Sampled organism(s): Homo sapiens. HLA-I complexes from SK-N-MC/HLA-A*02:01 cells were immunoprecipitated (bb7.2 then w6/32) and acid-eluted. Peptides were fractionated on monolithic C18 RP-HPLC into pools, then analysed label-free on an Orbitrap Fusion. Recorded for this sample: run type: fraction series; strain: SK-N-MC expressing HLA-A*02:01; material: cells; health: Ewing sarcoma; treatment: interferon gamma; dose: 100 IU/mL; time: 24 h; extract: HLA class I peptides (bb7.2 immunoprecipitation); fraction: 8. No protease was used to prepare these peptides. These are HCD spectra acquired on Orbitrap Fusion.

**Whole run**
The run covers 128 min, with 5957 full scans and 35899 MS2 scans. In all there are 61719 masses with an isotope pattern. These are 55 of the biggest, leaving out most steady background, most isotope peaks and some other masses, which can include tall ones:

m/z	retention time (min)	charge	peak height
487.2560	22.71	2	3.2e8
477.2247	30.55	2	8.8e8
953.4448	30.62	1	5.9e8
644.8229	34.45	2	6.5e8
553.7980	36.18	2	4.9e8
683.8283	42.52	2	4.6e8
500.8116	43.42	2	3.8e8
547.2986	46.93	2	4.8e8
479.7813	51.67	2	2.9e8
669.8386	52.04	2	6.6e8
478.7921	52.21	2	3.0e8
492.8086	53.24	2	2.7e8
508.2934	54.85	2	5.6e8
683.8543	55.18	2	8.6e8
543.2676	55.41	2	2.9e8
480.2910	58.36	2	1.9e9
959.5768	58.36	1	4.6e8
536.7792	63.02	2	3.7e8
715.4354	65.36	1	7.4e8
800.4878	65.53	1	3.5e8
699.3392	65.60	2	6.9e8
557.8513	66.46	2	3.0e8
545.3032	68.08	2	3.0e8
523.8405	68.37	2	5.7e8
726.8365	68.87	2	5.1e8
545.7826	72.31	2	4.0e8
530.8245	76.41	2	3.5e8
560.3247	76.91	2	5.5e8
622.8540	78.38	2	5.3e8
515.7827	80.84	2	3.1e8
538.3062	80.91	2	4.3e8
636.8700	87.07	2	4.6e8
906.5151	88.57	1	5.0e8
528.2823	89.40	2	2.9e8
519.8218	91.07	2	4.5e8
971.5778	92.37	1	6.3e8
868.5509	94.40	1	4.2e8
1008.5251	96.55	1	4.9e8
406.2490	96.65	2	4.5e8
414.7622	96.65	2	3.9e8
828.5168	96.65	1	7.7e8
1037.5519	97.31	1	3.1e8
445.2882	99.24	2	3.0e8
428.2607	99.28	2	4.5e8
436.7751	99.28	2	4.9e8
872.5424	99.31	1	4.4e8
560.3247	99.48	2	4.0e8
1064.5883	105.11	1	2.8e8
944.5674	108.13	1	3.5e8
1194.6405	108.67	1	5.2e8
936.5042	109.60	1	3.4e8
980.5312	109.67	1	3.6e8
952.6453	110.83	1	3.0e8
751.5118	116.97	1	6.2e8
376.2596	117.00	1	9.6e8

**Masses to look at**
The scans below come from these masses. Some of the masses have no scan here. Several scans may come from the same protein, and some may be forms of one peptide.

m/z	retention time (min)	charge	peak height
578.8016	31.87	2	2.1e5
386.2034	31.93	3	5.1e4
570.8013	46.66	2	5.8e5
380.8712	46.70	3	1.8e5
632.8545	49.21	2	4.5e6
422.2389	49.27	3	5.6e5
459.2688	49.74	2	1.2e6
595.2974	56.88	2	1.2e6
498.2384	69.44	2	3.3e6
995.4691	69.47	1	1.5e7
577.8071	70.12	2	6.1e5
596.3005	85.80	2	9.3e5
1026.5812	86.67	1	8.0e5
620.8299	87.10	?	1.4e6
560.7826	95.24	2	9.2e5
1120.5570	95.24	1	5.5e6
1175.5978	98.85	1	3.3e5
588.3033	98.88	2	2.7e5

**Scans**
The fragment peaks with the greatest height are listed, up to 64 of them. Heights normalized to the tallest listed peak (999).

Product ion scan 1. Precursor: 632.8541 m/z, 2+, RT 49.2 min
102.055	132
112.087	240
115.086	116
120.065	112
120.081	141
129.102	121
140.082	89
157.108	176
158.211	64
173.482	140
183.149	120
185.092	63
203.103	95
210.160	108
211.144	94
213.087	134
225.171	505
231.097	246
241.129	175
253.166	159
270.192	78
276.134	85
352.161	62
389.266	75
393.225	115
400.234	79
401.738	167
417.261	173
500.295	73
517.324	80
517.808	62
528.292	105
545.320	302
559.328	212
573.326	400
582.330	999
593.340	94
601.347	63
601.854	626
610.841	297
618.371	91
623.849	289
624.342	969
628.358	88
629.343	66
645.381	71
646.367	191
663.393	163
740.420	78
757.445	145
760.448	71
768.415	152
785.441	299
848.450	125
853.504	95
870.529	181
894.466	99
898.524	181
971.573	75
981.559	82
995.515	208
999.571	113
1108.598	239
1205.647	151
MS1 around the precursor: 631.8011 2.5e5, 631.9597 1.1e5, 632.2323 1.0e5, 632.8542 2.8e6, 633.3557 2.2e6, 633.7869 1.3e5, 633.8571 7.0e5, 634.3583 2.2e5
Candidates:
#1 RLFQTRLTET	near certain, 99%
Matched peaks:
102.055	132	y1-H2O
112.087	240	R-NH3 immonium
115.086	116	unassigned
120.065	112	y1
120.081	141	F immonium
129.102	121	unassigned
140.082	89	unassigned
157.108	176	unassigned
158.211	64	unassigned
173.482	140	unassigned
183.149	120	unassigned
185.092	63	unassigned
203.103	95	unassigned
210.160	108	unassigned
211.144	94	unassigned
213.087	134	unassigned
225.171	505	unassigned
231.097	246	y2-H2O
241.129	175	unassigned
253.166	159	b2-NH3
270.192	78	b2
276.134	85	internal FQ
352.161	62	unassigned
389.266	75	a3
393.225	115	b6-NH3 2+
400.234	79	b3-NH3
401.738	167	b6 2+
417.261	173	b3
500.295	73	b8-NH3 2+
517.324	80	a4
517.808	62	unassigned
528.292	105	b4-NH3
545.320	302	b4
559.328	212	unassigned
573.326	400	b9 2+
582.330	999	unassigned
593.340	94	unassigned
601.347	63	unassigned
601.854	626	unassigned
610.841	297	unassigned
618.371	91	a5
623.849	289	precursor-H2O 2+
624.342	969	precursor-NH3 2+
628.358	88	b5-H2O
629.343	66	b5-NH3
645.381	71	unassigned
646.367	191	b5
663.393	163	unassigned
740.420	78	unassigned
757.445	145	unassigned
760.448	71	unassigned
768.415	152	unassigned
785.441	299	b6-NH3
848.450	125	y7
853.504	95	unassigned
870.529	181	unassigned
894.466	99	unassigned
898.524	181	b7-NH3
971.573	75	unassigned
981.559	82	unassigned
995.515	208	y8
999.571	113	b8-NH3
1108.598	239	y9
1205.647	151	unassigned

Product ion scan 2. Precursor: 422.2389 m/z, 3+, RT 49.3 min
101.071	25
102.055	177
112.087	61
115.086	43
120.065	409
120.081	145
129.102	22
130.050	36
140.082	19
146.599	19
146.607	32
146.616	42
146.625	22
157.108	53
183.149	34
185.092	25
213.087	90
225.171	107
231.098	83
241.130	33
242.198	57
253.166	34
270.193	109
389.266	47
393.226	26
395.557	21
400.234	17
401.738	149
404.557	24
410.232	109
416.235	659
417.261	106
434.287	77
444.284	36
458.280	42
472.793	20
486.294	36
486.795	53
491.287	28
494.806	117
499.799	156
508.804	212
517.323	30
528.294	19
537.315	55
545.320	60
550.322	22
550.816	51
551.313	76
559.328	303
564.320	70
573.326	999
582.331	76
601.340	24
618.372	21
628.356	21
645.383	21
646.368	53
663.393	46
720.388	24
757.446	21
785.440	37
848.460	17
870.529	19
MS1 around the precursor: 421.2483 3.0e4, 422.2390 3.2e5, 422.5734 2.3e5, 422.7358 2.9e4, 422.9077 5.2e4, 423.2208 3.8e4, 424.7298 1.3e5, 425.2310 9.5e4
The same neutral mass as scan 1, in a different charge state and at about the same time. Recurring here: that scan's b2, b3, b4, b5, b6 2+, b9 2+ and y1.
Candidates:
#1 RLFQTRLTET	near certain, 99%
Matched peaks:
101.071	25	Q immonium
102.055	177	y1-H2O
112.087	61	R-NH3 immonium
115.086	43	unassigned
120.065	409	y1
120.081	145	F immonium
129.102	22	unassigned
130.050	36	unassigned
140.082	19	unassigned
146.599	19	unassigned
146.607	32	unassigned
146.616	42	unassigned
146.625	22	unassigned
157.108	53	unassigned
183.149	34	unassigned
185.092	25	unassigned
213.087	90	unassigned
225.171	107	unassigned
231.098	83	y2-H2O
241.130	33	unassigned
242.198	57	a2
253.166	34	b2-NH3
270.193	109	b2
389.266	47	a3
393.226	26	b6-NH3 2+
395.557	21	unassigned
400.234	17	b3-NH3
401.738	149	b6 2+
404.557	24	unassigned
410.232	109	unassigned
416.235	659	precursor-H2O 3+
417.261	106	b3
434.287	77	unassigned
444.284	36	unassigned
458.280	42	b7 2+
472.793	20	unassigned
486.294	36	unassigned
486.795	53	unassigned
491.287	28	unassigned
494.806	117	unassigned
499.799	156	b8-H2O 2+
508.804	212	b8 2+
517.323	30	a4
528.294	19	b4-NH3
537.315	55	unassigned
545.320	60	b4
550.322	22	unassigned
550.816	51	unassigned
551.313	76	unassigned
559.328	303	unassigned
564.320	70	b9-H2O 2+
573.326	999	b9 2+
582.331	76	unassigned
601.340	24	unassigned
618.372	21	a5
628.356	21	b5-H2O
645.383	21	unassigned
646.368	53	b5
663.393	46	unassigned
720.388	24	y6
757.446	21	unassigned
785.440	37	b6-NH3
848.460	17	unassigned
870.529	19	unassigned

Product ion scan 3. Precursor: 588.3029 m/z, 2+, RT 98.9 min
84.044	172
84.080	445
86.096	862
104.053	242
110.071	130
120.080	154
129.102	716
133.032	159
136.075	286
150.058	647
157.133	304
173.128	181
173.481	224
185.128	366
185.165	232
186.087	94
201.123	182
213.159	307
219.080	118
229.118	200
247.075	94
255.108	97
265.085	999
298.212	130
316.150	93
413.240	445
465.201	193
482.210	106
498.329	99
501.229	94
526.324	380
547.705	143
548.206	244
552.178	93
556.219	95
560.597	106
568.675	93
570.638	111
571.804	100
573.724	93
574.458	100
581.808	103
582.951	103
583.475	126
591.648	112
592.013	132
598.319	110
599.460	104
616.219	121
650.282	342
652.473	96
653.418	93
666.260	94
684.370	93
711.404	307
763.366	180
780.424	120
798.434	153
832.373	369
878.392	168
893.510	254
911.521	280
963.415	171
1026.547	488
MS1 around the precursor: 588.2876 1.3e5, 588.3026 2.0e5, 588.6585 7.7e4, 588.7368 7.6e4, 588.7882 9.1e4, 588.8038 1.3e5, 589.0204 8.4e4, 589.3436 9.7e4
Candidates:
#1 ALIDLGQSIDM	near certain, 99%
Matched peaks:
84.044	172	Q-NH3 immonium
84.080	445	unassigned
86.096	862	L/I immonium
104.053	242	M immonium
110.071	130	unassigned
120.080	154	unassigned
129.102	716	unassigned
133.032	159	unassigned
136.075	286	unassigned
150.058	647	y1
157.133	304	a2
173.128	181	internal SI-CO
173.481	224	unassigned
185.128	366	b2
185.165	232	unassigned
186.087	94	internal GQ
201.123	182	internal SI
213.159	307	unassigned
219.080	118	unassigned
229.118	200	internal ID
247.075	94	y2-H2O
255.108	97	unassigned
265.085	999	y2
298.212	130	b3
316.150	93	internal SID
413.240	445	b4
465.201	193	y4
482.210	106	unassigned
498.329	99	a5
501.229	94	unassigned
526.324	380	b5
547.705	143	unassigned
548.206	244	unassigned
552.178	93	unassigned
556.219	95	unassigned
560.597	106	unassigned
568.675	93	unassigned
570.638	111	unassigned
571.804	100	unassigned
573.724	93	unassigned
574.458	100	unassigned
581.808	103	unassigned
582.951	103	unassigned
583.475	126	unassigned
591.648	112	unassigned
592.013	132	unassigned
598.319	110	unassigned
599.460	104	unassigned
616.219	121	unassigned
650.282	342	y6
652.473	96	unassigned
653.418	93	unassigned
666.260	94	unassigned
684.370	93	unassigned
711.404	307	b7
763.366	180	y7
780.424	120	b8-H2O
798.434	153	b8
832.373	369	unassigned
878.392	168	y8
893.510	254	b9-H2O
911.521	280	b9
963.415	171	unassigned
1026.547	488	b10

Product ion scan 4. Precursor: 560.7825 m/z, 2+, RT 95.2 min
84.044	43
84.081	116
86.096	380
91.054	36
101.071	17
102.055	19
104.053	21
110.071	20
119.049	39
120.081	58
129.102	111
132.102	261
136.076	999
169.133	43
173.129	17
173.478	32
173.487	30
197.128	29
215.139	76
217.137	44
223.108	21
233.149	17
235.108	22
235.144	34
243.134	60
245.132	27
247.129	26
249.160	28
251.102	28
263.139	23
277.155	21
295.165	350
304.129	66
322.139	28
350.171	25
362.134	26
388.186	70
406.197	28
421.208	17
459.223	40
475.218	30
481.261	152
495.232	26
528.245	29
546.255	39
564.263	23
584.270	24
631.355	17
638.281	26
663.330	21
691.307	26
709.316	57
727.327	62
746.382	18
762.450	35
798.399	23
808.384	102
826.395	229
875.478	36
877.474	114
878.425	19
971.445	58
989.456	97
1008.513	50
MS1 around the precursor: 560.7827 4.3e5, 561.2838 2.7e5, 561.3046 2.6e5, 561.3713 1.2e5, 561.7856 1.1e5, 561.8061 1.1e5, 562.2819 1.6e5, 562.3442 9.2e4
Candidates:
#1 ELYASYVYL	near certain, 99%
Matched peaks:
84.044	43	E-H2O immonium
84.081	116	unassigned
86.096	380	L/I immonium
91.054	36	unassigned
101.071	17	unassigned
102.055	19	a1
104.053	21	unassigned
110.071	20	unassigned
119.049	39	unassigned
120.081	58	unassigned
129.102	111	unassigned
132.102	261	y1
136.076	999	Y immonium
169.133	43	unassigned
173.129	17	unassigned
173.478	32	unassigned
173.487	30	unassigned
197.128	29	unassigned
215.139	76	a2
217.137	44	unassigned
223.108	21	internal SY-CO
233.149	17	unassigned
235.108	22	internal YA
235.144	34	internal YV-CO
243.134	60	b2
245.132	27	unassigned
247.129	26	unassigned
249.160	28	unassigned
251.102	28	internal SY
263.139	23	internal YV
277.155	21	y2-H2O
295.165	350	y2
304.129	66	internal YAS-H2O
322.139	28	internal YAS
350.171	25	internal SYV
362.134	26	unassigned
388.186	70	b3-H2O
406.197	28	b3
421.208	17	internal ASYV
459.223	40	b4-H2O
475.218	30	unassigned
481.261	152	unassigned
495.232	26	unassigned
528.245	29	unassigned
546.255	39	b5-H2O
564.263	23	b5
584.270	24	unassigned
631.355	17	unassigned
638.281	26	unassigned
663.330	21	unassigned
691.307	26	unassigned
709.316	57	b6-H2O
727.327	62	b6
746.382	18	unassigned
762.450	35	unassigned
798.399	23	a7
808.384	102	b7-H2O
826.395	229	b7
875.478	36	unassigned
877.474	114	unassigned
878.425	19	y7
971.445	58	b8-H2O
989.456	97	b8
1008.513	50	unassigned

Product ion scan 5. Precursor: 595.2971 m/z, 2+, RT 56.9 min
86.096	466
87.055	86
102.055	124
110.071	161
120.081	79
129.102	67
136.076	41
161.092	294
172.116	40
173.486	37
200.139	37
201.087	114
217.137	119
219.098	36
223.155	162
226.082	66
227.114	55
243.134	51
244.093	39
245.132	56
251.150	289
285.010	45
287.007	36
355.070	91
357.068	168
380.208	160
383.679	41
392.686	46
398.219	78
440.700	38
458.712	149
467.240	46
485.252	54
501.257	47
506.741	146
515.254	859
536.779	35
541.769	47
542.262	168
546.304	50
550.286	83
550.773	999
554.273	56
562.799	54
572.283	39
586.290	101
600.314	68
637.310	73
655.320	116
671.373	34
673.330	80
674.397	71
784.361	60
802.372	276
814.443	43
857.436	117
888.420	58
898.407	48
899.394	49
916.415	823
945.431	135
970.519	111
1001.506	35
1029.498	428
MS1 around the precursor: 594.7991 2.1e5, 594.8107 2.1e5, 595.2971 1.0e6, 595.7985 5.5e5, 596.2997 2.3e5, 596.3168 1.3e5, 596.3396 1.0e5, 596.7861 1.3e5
Candidates:
#1 HLFSSTENLAA	near certain, 99%
Matched peaks:
86.096	466	L/I immonium
87.055	86	N immonium
102.055	124	E immonium
110.071	161	H immonium
120.081	79	F immonium
129.102	67	unassigned
136.076	41	unassigned
161.092	294	y2
172.116	40	unassigned
173.486	37	unassigned
200.139	37	unassigned
201.087	114	unassigned
217.137	119	unassigned
219.098	36	unassigned
223.155	162	a2
226.082	66	internal EN-H2O
227.114	55	unassigned
243.134	51	unassigned
244.093	39	internal EN
245.132	56	unassigned
251.150	289	b2
285.010	45	unassigned
287.007	36	unassigned
355.070	91	unassigned
357.068	168	unassigned
380.208	160	b3-H2O
383.679	41	unassigned
392.686	46	b7-H2O 2+
398.219	78	b3
440.700	38	unassigned
458.712	149	b8 2+
467.240	46	b4-H2O
485.252	54	b4
501.257	47	unassigned
506.741	146	b9-NH3 2+
515.254	859	b9 2+
536.779	35	unassigned
541.769	47	b10-H2O 2+
542.262	168	b10-NH3 2+
546.304	50	unassigned
550.286	83	unassigned
550.773	999	b10 2+
554.273	56	b5-H2O
562.799	54	unassigned
572.283	39	b5
586.290	101	precursor-H2O 2+
600.314	68	unassigned
637.310	73	unassigned
655.320	116	b6-H2O
671.373	34	unassigned
673.330	80	b6
674.397	71	unassigned
784.361	60	b7-H2O
802.372	276	b7
814.443	43	unassigned
857.436	117	unassigned
888.420	58	a8
898.407	48	b8-H2O
899.394	49	b8-NH3
916.415	823	b8
945.431	135	unassigned
970.519	111	unassigned
1001.506	35	a9
1029.498	428	b9

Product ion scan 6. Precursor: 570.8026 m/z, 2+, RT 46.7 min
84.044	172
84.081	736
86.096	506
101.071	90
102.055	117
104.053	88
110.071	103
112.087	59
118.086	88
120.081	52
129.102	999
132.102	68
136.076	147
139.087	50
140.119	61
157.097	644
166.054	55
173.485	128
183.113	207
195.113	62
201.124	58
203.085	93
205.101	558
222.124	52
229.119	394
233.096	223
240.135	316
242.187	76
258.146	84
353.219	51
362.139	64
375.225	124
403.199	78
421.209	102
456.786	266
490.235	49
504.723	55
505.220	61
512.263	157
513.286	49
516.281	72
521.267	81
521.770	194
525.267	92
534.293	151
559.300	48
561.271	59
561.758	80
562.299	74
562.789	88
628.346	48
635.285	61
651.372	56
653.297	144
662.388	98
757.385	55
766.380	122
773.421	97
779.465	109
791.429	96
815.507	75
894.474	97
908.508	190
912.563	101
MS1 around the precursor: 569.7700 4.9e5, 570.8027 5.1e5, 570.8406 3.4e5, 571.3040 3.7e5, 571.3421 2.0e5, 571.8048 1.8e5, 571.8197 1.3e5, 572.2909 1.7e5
Candidates:
#1 TMEKYLKEV	near certain, 99%
Matched peaks:
84.044	172	E-H2O immonium
84.081	736	K-NH3 immonium
86.096	506	L/I immonium
101.071	90	unassigned
102.055	117	E immonium
104.053	88	M immonium
110.071	103	unassigned
112.087	59	unassigned
118.086	88	y1
120.081	52	unassigned
129.102	999	unassigned
132.102	68	unassigned
136.076	147	Y immonium
139.087	50	unassigned
140.119	61	unassigned
157.097	644	unassigned
166.054	55	unassigned
173.485	128	unassigned
183.113	207	unassigned
195.113	62	unassigned
201.124	58	unassigned
203.085	93	unassigned
205.101	558	a2
222.124	52	unassigned
229.119	394	y2-H2O
233.096	223	b2
240.135	316	unassigned
242.187	76	unassigned
258.146	84	unassigned
353.219	51	unassigned
362.139	64	b3
375.225	124	y3
403.199	78	internal EKY-H2O
421.209	102	internal EKY
456.786	266	unassigned
490.235	49	b4
504.723	55	unassigned
505.220	61	unassigned
512.263	157	b8 2+
513.286	49	unassigned
516.281	72	unassigned
521.267	81	unassigned
521.770	194	unassigned
525.267	92	unassigned
534.293	151	internal EKYL
559.300	48	unassigned
561.271	59	unassigned
561.758	80	unassigned
562.299	74	unassigned
562.789	88	unassigned
628.346	48	unassigned
635.285	61	b5-H2O
651.372	56	y5
653.297	144	b5
662.388	98	unassigned
757.385	55	unassigned
766.380	122	b6
773.421	97	unassigned
779.465	109	y6
791.429	96	unassigned
815.507	75	unassigned
894.474	97	b7
908.508	190	y7
912.563	101	unassigned

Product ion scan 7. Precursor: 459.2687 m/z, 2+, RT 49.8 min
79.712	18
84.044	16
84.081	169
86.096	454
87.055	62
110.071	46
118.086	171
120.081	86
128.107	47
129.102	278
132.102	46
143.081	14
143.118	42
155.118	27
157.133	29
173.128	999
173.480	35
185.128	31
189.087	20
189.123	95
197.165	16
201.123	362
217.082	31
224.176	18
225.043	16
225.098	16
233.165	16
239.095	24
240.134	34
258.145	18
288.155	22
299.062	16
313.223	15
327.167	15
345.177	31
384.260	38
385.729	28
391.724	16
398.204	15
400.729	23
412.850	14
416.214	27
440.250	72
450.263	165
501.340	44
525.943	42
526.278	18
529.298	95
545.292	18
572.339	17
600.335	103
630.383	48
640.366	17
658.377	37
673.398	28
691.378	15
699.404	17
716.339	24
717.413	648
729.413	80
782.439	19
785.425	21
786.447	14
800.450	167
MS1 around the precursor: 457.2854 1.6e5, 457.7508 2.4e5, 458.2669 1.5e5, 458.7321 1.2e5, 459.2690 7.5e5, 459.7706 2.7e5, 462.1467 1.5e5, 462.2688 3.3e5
Candidates:
#1 SLSEKLAAV	near certain, 99%
Matched peaks:
79.712	18	unassigned
84.044	16	E-H2O immonium
84.081	169	K-NH3 immonium
86.096	454	L/I immonium
87.055	62	unassigned
110.071	46	unassigned
118.086	171	y1
120.081	86	unassigned
128.107	47	unassigned
129.102	278	unassigned
132.102	46	unassigned
143.081	14	internal AA
143.118	42	unassigned
155.118	27	unassigned
157.133	29	internal LA-CO
173.128	999	a2
173.480	35	unassigned
185.128	31	internal LA
189.087	20	internal SE-CO
189.123	95	y2
197.165	16	unassigned
201.123	362	b2
217.082	31	internal SE
224.176	18	unassigned
225.043	16	unassigned
225.098	16	unassigned
233.165	16	unassigned
239.095	24	unassigned
240.134	34	internal EK-H2O
258.145	18	internal EK
288.155	22	b3
299.062	16	unassigned
313.223	15	internal KLA
327.167	15	internal SEK-H2O
345.177	31	internal SEK
384.260	38	internal KLAA
385.729	28	unassigned
391.724	16	b8-H2O 2+
398.204	15	unassigned
400.729	23	b8 2+
412.850	14	unassigned
416.214	27	unassigned
440.250	72	unassigned
450.263	165	precursor-H2O 2+
501.340	44	y5
525.943	42	unassigned
526.278	18	unassigned
529.298	95	unassigned
545.292	18	b5
572.339	17	unassigned
600.335	103	unassigned
630.383	48	y6
640.366	17	b6-H2O
658.377	37	b6
673.398	28	unassigned
691.378	15	unassigned
699.404	17	y7-H2O
716.339	24	unassigned
717.413	648	y7
729.413	80	b7
782.439	19	b8-H2O
785.425	21	unassigned
786.447	14	unassigned
800.450	167	b8

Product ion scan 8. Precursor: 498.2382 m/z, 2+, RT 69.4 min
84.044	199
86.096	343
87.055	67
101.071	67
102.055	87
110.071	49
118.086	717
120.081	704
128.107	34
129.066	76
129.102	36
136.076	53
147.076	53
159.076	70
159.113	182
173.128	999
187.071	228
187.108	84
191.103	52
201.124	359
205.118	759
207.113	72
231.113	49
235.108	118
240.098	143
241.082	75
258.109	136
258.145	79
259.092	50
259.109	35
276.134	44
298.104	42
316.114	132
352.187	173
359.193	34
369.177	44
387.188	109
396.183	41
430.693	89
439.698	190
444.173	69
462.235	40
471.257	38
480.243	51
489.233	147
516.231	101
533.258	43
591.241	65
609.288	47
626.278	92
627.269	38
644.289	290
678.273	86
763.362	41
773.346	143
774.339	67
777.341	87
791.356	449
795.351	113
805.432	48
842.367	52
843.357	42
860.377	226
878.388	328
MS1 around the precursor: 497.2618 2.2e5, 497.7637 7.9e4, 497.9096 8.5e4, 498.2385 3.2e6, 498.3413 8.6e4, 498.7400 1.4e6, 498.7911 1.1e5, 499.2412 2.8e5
Candidates:
#1 SLGEEQFSV	near certain, 99%
Matched peaks:
84.044	199	E-H2O immonium
86.096	343	L/I immonium
87.055	67	unassigned
101.071	67	Q immonium
102.055	87	E immonium
110.071	49	unassigned
118.086	717	y1
120.081	704	F immonium
128.107	34	unassigned
129.066	76	unassigned
129.102	36	unassigned
136.076	53	unassigned
147.076	53	unassigned
159.076	70	internal GE-CO
159.113	182	unassigned
173.128	999	a2
187.071	228	internal GE
187.108	84	y2-H2O
191.103	52	unassigned
201.124	359	b2
205.118	759	y2
207.113	72	internal FS-CO
231.113	49	unassigned
235.108	118	internal FS
240.098	143	internal EQ-H2O
241.082	75	internal EE-H2O
258.109	136	internal EQ
258.145	79	b3
259.092	50	internal EE
259.109	35	unassigned
276.134	44	internal QF
298.104	42	internal GEE-H2O
316.114	132	internal GEE
352.187	173	y3
359.193	34	a4
369.177	44	b4-H2O
387.188	109	b4
396.183	41	unassigned
430.693	89	unassigned
439.698	190	unassigned
444.173	69	internal GEEQ
462.235	40	y4-H2O
471.257	38	unassigned
480.243	51	y4
489.233	147	precursor-H2O 2+
516.231	101	b5
533.258	43	unassigned
591.241	65	unassigned
609.288	47	y5
626.278	92	b6-H2O
627.269	38	unassigned
644.289	290	b6
678.273	86	unassigned
763.362	41	a7
773.346	143	b7-H2O
774.339	67	unassigned
777.341	87	y7-H2O
791.356	449	b7
795.351	113	y7
805.432	48	unassigned
842.367	52	unassigned
843.357	42	unassigned
860.377	226	b8-H2O
878.388	328	b8

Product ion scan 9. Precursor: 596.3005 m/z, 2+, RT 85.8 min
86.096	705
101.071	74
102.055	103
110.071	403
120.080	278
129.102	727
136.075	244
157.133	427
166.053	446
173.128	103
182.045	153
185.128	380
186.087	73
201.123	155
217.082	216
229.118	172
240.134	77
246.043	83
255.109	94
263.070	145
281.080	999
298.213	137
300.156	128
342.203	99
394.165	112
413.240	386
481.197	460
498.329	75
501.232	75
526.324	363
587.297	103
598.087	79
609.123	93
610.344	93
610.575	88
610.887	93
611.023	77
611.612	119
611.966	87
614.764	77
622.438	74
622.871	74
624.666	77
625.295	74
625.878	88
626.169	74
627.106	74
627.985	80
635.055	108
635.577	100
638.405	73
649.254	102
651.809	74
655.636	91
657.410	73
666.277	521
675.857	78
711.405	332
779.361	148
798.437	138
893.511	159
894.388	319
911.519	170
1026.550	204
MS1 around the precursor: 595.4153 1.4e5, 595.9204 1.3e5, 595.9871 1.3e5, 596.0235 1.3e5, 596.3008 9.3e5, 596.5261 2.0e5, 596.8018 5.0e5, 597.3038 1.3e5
Against scan 3, the neutral mass is about 16.00 Da heavier. Recurring here: that scan's b2, b3, b4, b5, b7, b8, b9 and b10. Moved by the same mass: scan 3's y1 to 166.053, y2 to 281.080, y4 to 481.197, y6 to 666.277, y7 to 779.361.
Candidates:
#1 ALIDLGQSIDM(+15.99)	near certain, 99%
Matched peaks:
86.096	705	L/I immonium
101.071	74	Q immonium
102.055	103	y1-CH4SO
110.071	403	unassigned
120.080	278	unassigned
129.102	727	unassigned
136.075	244	unassigned
157.133	427	a2
166.053	446	y1
173.128	103	internal SI-CO
182.045	153	unassigned
185.128	380	b2
186.087	73	internal GQ
201.123	155	internal SI
217.082	216	y2-CH4SO
229.118	172	internal ID
240.134	77	unassigned
246.043	83	unassigned
255.109	94	unassigned
263.070	145	y2-H2O
281.080	999	y2
298.213	137	b3
300.156	128	unassigned
342.203	99	internal LID
394.165	112	y3
413.240	386	b4
481.197	460	y4
498.329	75	a5
501.232	75	unassigned
526.324	363	b5
587.297	103	precursor-H2O 2+
598.087	79	unassigned
609.123	93	unassigned
610.344	93	unassigned
610.575	88	unassigned
610.887	93	unassigned
611.023	77	unassigned
611.612	119	unassigned
611.966	87	unassigned
614.764	77	unassigned
622.438	74	unassigned
622.871	74	unassigned
624.666	77	unassigned
625.295	74	unassigned
625.878	88	unassigned
626.169	74	unassigned
627.106	74	unassigned
627.985	80	unassigned
635.055	108	unassigned
635.577	100	unassigned
638.405	73	unassigned
649.254	102	y6-NH3
651.809	74	unassigned
655.636	91	unassigned
657.410	73	unassigned
666.277	521	y6
675.857	78	unassigned
711.405	332	b7
779.361	148	y7
798.437	138	b8
893.511	159	b9-H2O
894.388	319	y8
911.519	170	b9
1026.550	204	b10

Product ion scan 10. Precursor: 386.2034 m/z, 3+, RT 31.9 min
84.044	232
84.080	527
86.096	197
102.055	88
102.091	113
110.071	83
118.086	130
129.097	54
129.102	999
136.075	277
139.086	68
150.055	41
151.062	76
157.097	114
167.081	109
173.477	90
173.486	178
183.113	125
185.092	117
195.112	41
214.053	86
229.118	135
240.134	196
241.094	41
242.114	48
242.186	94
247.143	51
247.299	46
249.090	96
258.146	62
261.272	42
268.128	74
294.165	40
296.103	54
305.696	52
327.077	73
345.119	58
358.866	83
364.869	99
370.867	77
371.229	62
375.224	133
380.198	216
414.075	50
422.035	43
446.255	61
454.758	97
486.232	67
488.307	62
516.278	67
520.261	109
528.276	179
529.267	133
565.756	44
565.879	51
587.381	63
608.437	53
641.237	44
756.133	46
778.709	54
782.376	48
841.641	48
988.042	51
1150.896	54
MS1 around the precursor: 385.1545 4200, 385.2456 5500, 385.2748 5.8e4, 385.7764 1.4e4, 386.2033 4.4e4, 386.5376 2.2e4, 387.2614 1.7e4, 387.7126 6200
Relative to scan 6, the neutral mass is about 16.00 Da heavier. Recurring here: scan 6's y1 and y3. Shifted by that mass, divided by the ion's charge: that scan's b2 to 249.090, b6 to 782.376, b8 2+ to 520.261.
Candidates:
#1 TM(+15.99)EKYLKEV	near certain, 98%
Matched peaks:
84.044	232	E-H2O immonium
84.080	527	K-NH3 immonium
86.096	197	L/I immonium
102.055	88	E immonium
102.091	113	unassigned
110.071	83	unassigned
118.086	130	y1
129.097	54	unassigned
129.102	999	unassigned
136.075	277	Y immonium
139.086	68	unassigned
150.055	41	unassigned
151.062	76	unassigned
157.097	114	unassigned
167.081	109	unassigned
173.477	90	unassigned
173.486	178	unassigned
183.113	125	unassigned
185.092	117	b2-CH4SO
195.112	41	unassigned
214.053	86	unassigned
229.118	135	y2-H2O
240.134	196	unassigned
241.094	41	unassigned
242.114	48	unassigned
242.186	94	unassigned
247.143	51	unassigned
247.299	46	unassigned
249.090	96	b2
258.146	62	unassigned
261.272	42	unassigned
268.128	74	unassigned
294.165	40	unassigned
296.103	54	unassigned
305.696	52	unassigned
327.077	73	unassigned
345.119	58	unassigned
358.866	83	unassigned
364.869	99	precursor-CH4SO 3+
370.867	77	unassigned
371.229	62	internal LKE
375.224	133	y3
380.198	216	precursor-H2O 3+
414.075	50	unassigned
422.035	43	unassigned
446.255	61	unassigned
454.758	97	y7 2+
486.232	67	unassigned
488.307	62	y4
516.278	67	unassigned
520.261	109	b8 2+
528.276	179	y8 2+
529.267	133	unassigned
565.756	44	unassigned
565.879	51	unassigned
587.381	63	unassigned
608.437	53	unassigned
641.237	44	unassigned
756.133	46	unassigned
778.709	54	unassigned
782.376	48	b6
841.641	48	unassigned
988.042	51	unassigned
1150.896	54	unassigned

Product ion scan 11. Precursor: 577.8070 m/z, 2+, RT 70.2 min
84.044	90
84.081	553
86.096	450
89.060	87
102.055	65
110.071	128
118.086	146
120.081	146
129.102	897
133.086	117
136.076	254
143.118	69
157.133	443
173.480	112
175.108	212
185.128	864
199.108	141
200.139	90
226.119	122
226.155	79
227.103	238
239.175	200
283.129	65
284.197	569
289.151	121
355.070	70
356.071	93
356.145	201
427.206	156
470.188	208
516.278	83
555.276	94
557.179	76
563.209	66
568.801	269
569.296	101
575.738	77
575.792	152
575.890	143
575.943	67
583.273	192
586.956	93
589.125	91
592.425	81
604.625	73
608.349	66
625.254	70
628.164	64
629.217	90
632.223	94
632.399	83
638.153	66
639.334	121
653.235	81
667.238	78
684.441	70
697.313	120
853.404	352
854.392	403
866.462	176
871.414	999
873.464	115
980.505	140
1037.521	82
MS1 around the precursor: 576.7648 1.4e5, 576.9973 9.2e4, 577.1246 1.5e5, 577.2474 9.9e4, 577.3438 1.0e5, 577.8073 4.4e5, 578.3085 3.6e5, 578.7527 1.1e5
Candidates:
#1 ALVPEENINGV	near certain, 99%
Matched peaks:
84.044	90	E-H2O immonium
84.081	553	unassigned
86.096	450	L/I immonium
89.060	87	unassigned
102.055	65	E immonium
110.071	128	unassigned
118.086	146	y1
120.081	146	unassigned
129.102	897	unassigned
133.086	117	unassigned
136.076	254	unassigned
143.118	69	unassigned
157.133	443	a2
173.480	112	unassigned
175.108	212	y2
185.128	864	b2
199.108	141	internal PE-CO
200.139	90	unassigned
226.119	122	unassigned
226.155	79	unassigned
227.103	238	internal PE
239.175	200	unassigned
283.129	65	unassigned
284.197	569	b3
289.151	121	y3
355.070	70	unassigned
356.071	93	unassigned
356.145	201	internal PEE
427.206	156	unassigned
470.188	208	internal PEEN
516.278	83	y5
555.276	94	unassigned
557.179	76	unassigned
563.209	66	unassigned
568.801	269	precursor-H2O 2+
569.296	101	precursor-NH3 2+
575.738	77	unassigned
575.792	152	unassigned
575.890	143	unassigned
575.943	67	unassigned
583.273	192	internal PEENI
586.956	93	unassigned
589.125	91	unassigned
592.425	81	unassigned
604.625	73	unassigned
608.349	66	unassigned
625.254	70	unassigned
628.164	64	unassigned
629.217	90	unassigned
632.223	94	unassigned
632.399	83	unassigned
638.153	66	unassigned
639.334	121	b6
653.235	81	unassigned
667.238	78	unassigned
684.441	70	unassigned
697.313	120	internal PEENIN
853.404	352	y8-H2O
854.392	403	y8-NH3
866.462	176	b8
871.414	999	y8
873.464	115	unassigned
980.505	140	b9
1037.521	82	b10

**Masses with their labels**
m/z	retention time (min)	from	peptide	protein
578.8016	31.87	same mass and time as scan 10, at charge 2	TM(+15.99)EKYLKEV	CHKA
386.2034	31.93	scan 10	TM(+15.99)EKYLKEV	CHKA
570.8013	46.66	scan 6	TMEKYLKEV	CHKA
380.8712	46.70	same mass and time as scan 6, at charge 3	TMEKYLKEV	CHKA
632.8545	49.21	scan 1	RLFQTRLTET	BUB1
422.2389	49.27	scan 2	RLFQTRLTET	BUB1
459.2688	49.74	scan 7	SLSEKLAAV	NCK1
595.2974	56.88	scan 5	HLFSSTENLAA	RAB11FIP1
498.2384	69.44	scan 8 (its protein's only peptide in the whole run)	SLGEEQFSV	ESCO2 (rests on one peptide)
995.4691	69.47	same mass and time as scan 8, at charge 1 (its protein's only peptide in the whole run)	SLGEEQFSV	ESCO2 (rests on one peptide)
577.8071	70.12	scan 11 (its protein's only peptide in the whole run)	ALVPEENINGV	CASTOR2 (rests on one peptide)
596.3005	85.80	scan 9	ALIDLGQSIDM(+15.99)	BUB1
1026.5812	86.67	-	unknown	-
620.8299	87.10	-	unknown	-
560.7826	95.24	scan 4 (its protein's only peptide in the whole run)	ELYASYVYL	FTH1 (or a close relative) (rests on one peptide)
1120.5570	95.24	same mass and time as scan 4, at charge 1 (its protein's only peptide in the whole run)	ELYASYVYL	FTH1 (or a close relative) (rests on one peptide)
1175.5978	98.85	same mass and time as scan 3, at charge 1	ALIDLGQSIDM	BUB1
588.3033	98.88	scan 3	ALIDLGQSIDM	BUB1

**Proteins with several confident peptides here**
- Scans 1, 2, 3 and 9: 2 peptides of Mitotic checkpoint serine/threonine-protein kinase BUB1 (BUB1, O43683). These scans cover residues 141-150 and 943-953 of its 1085 residues.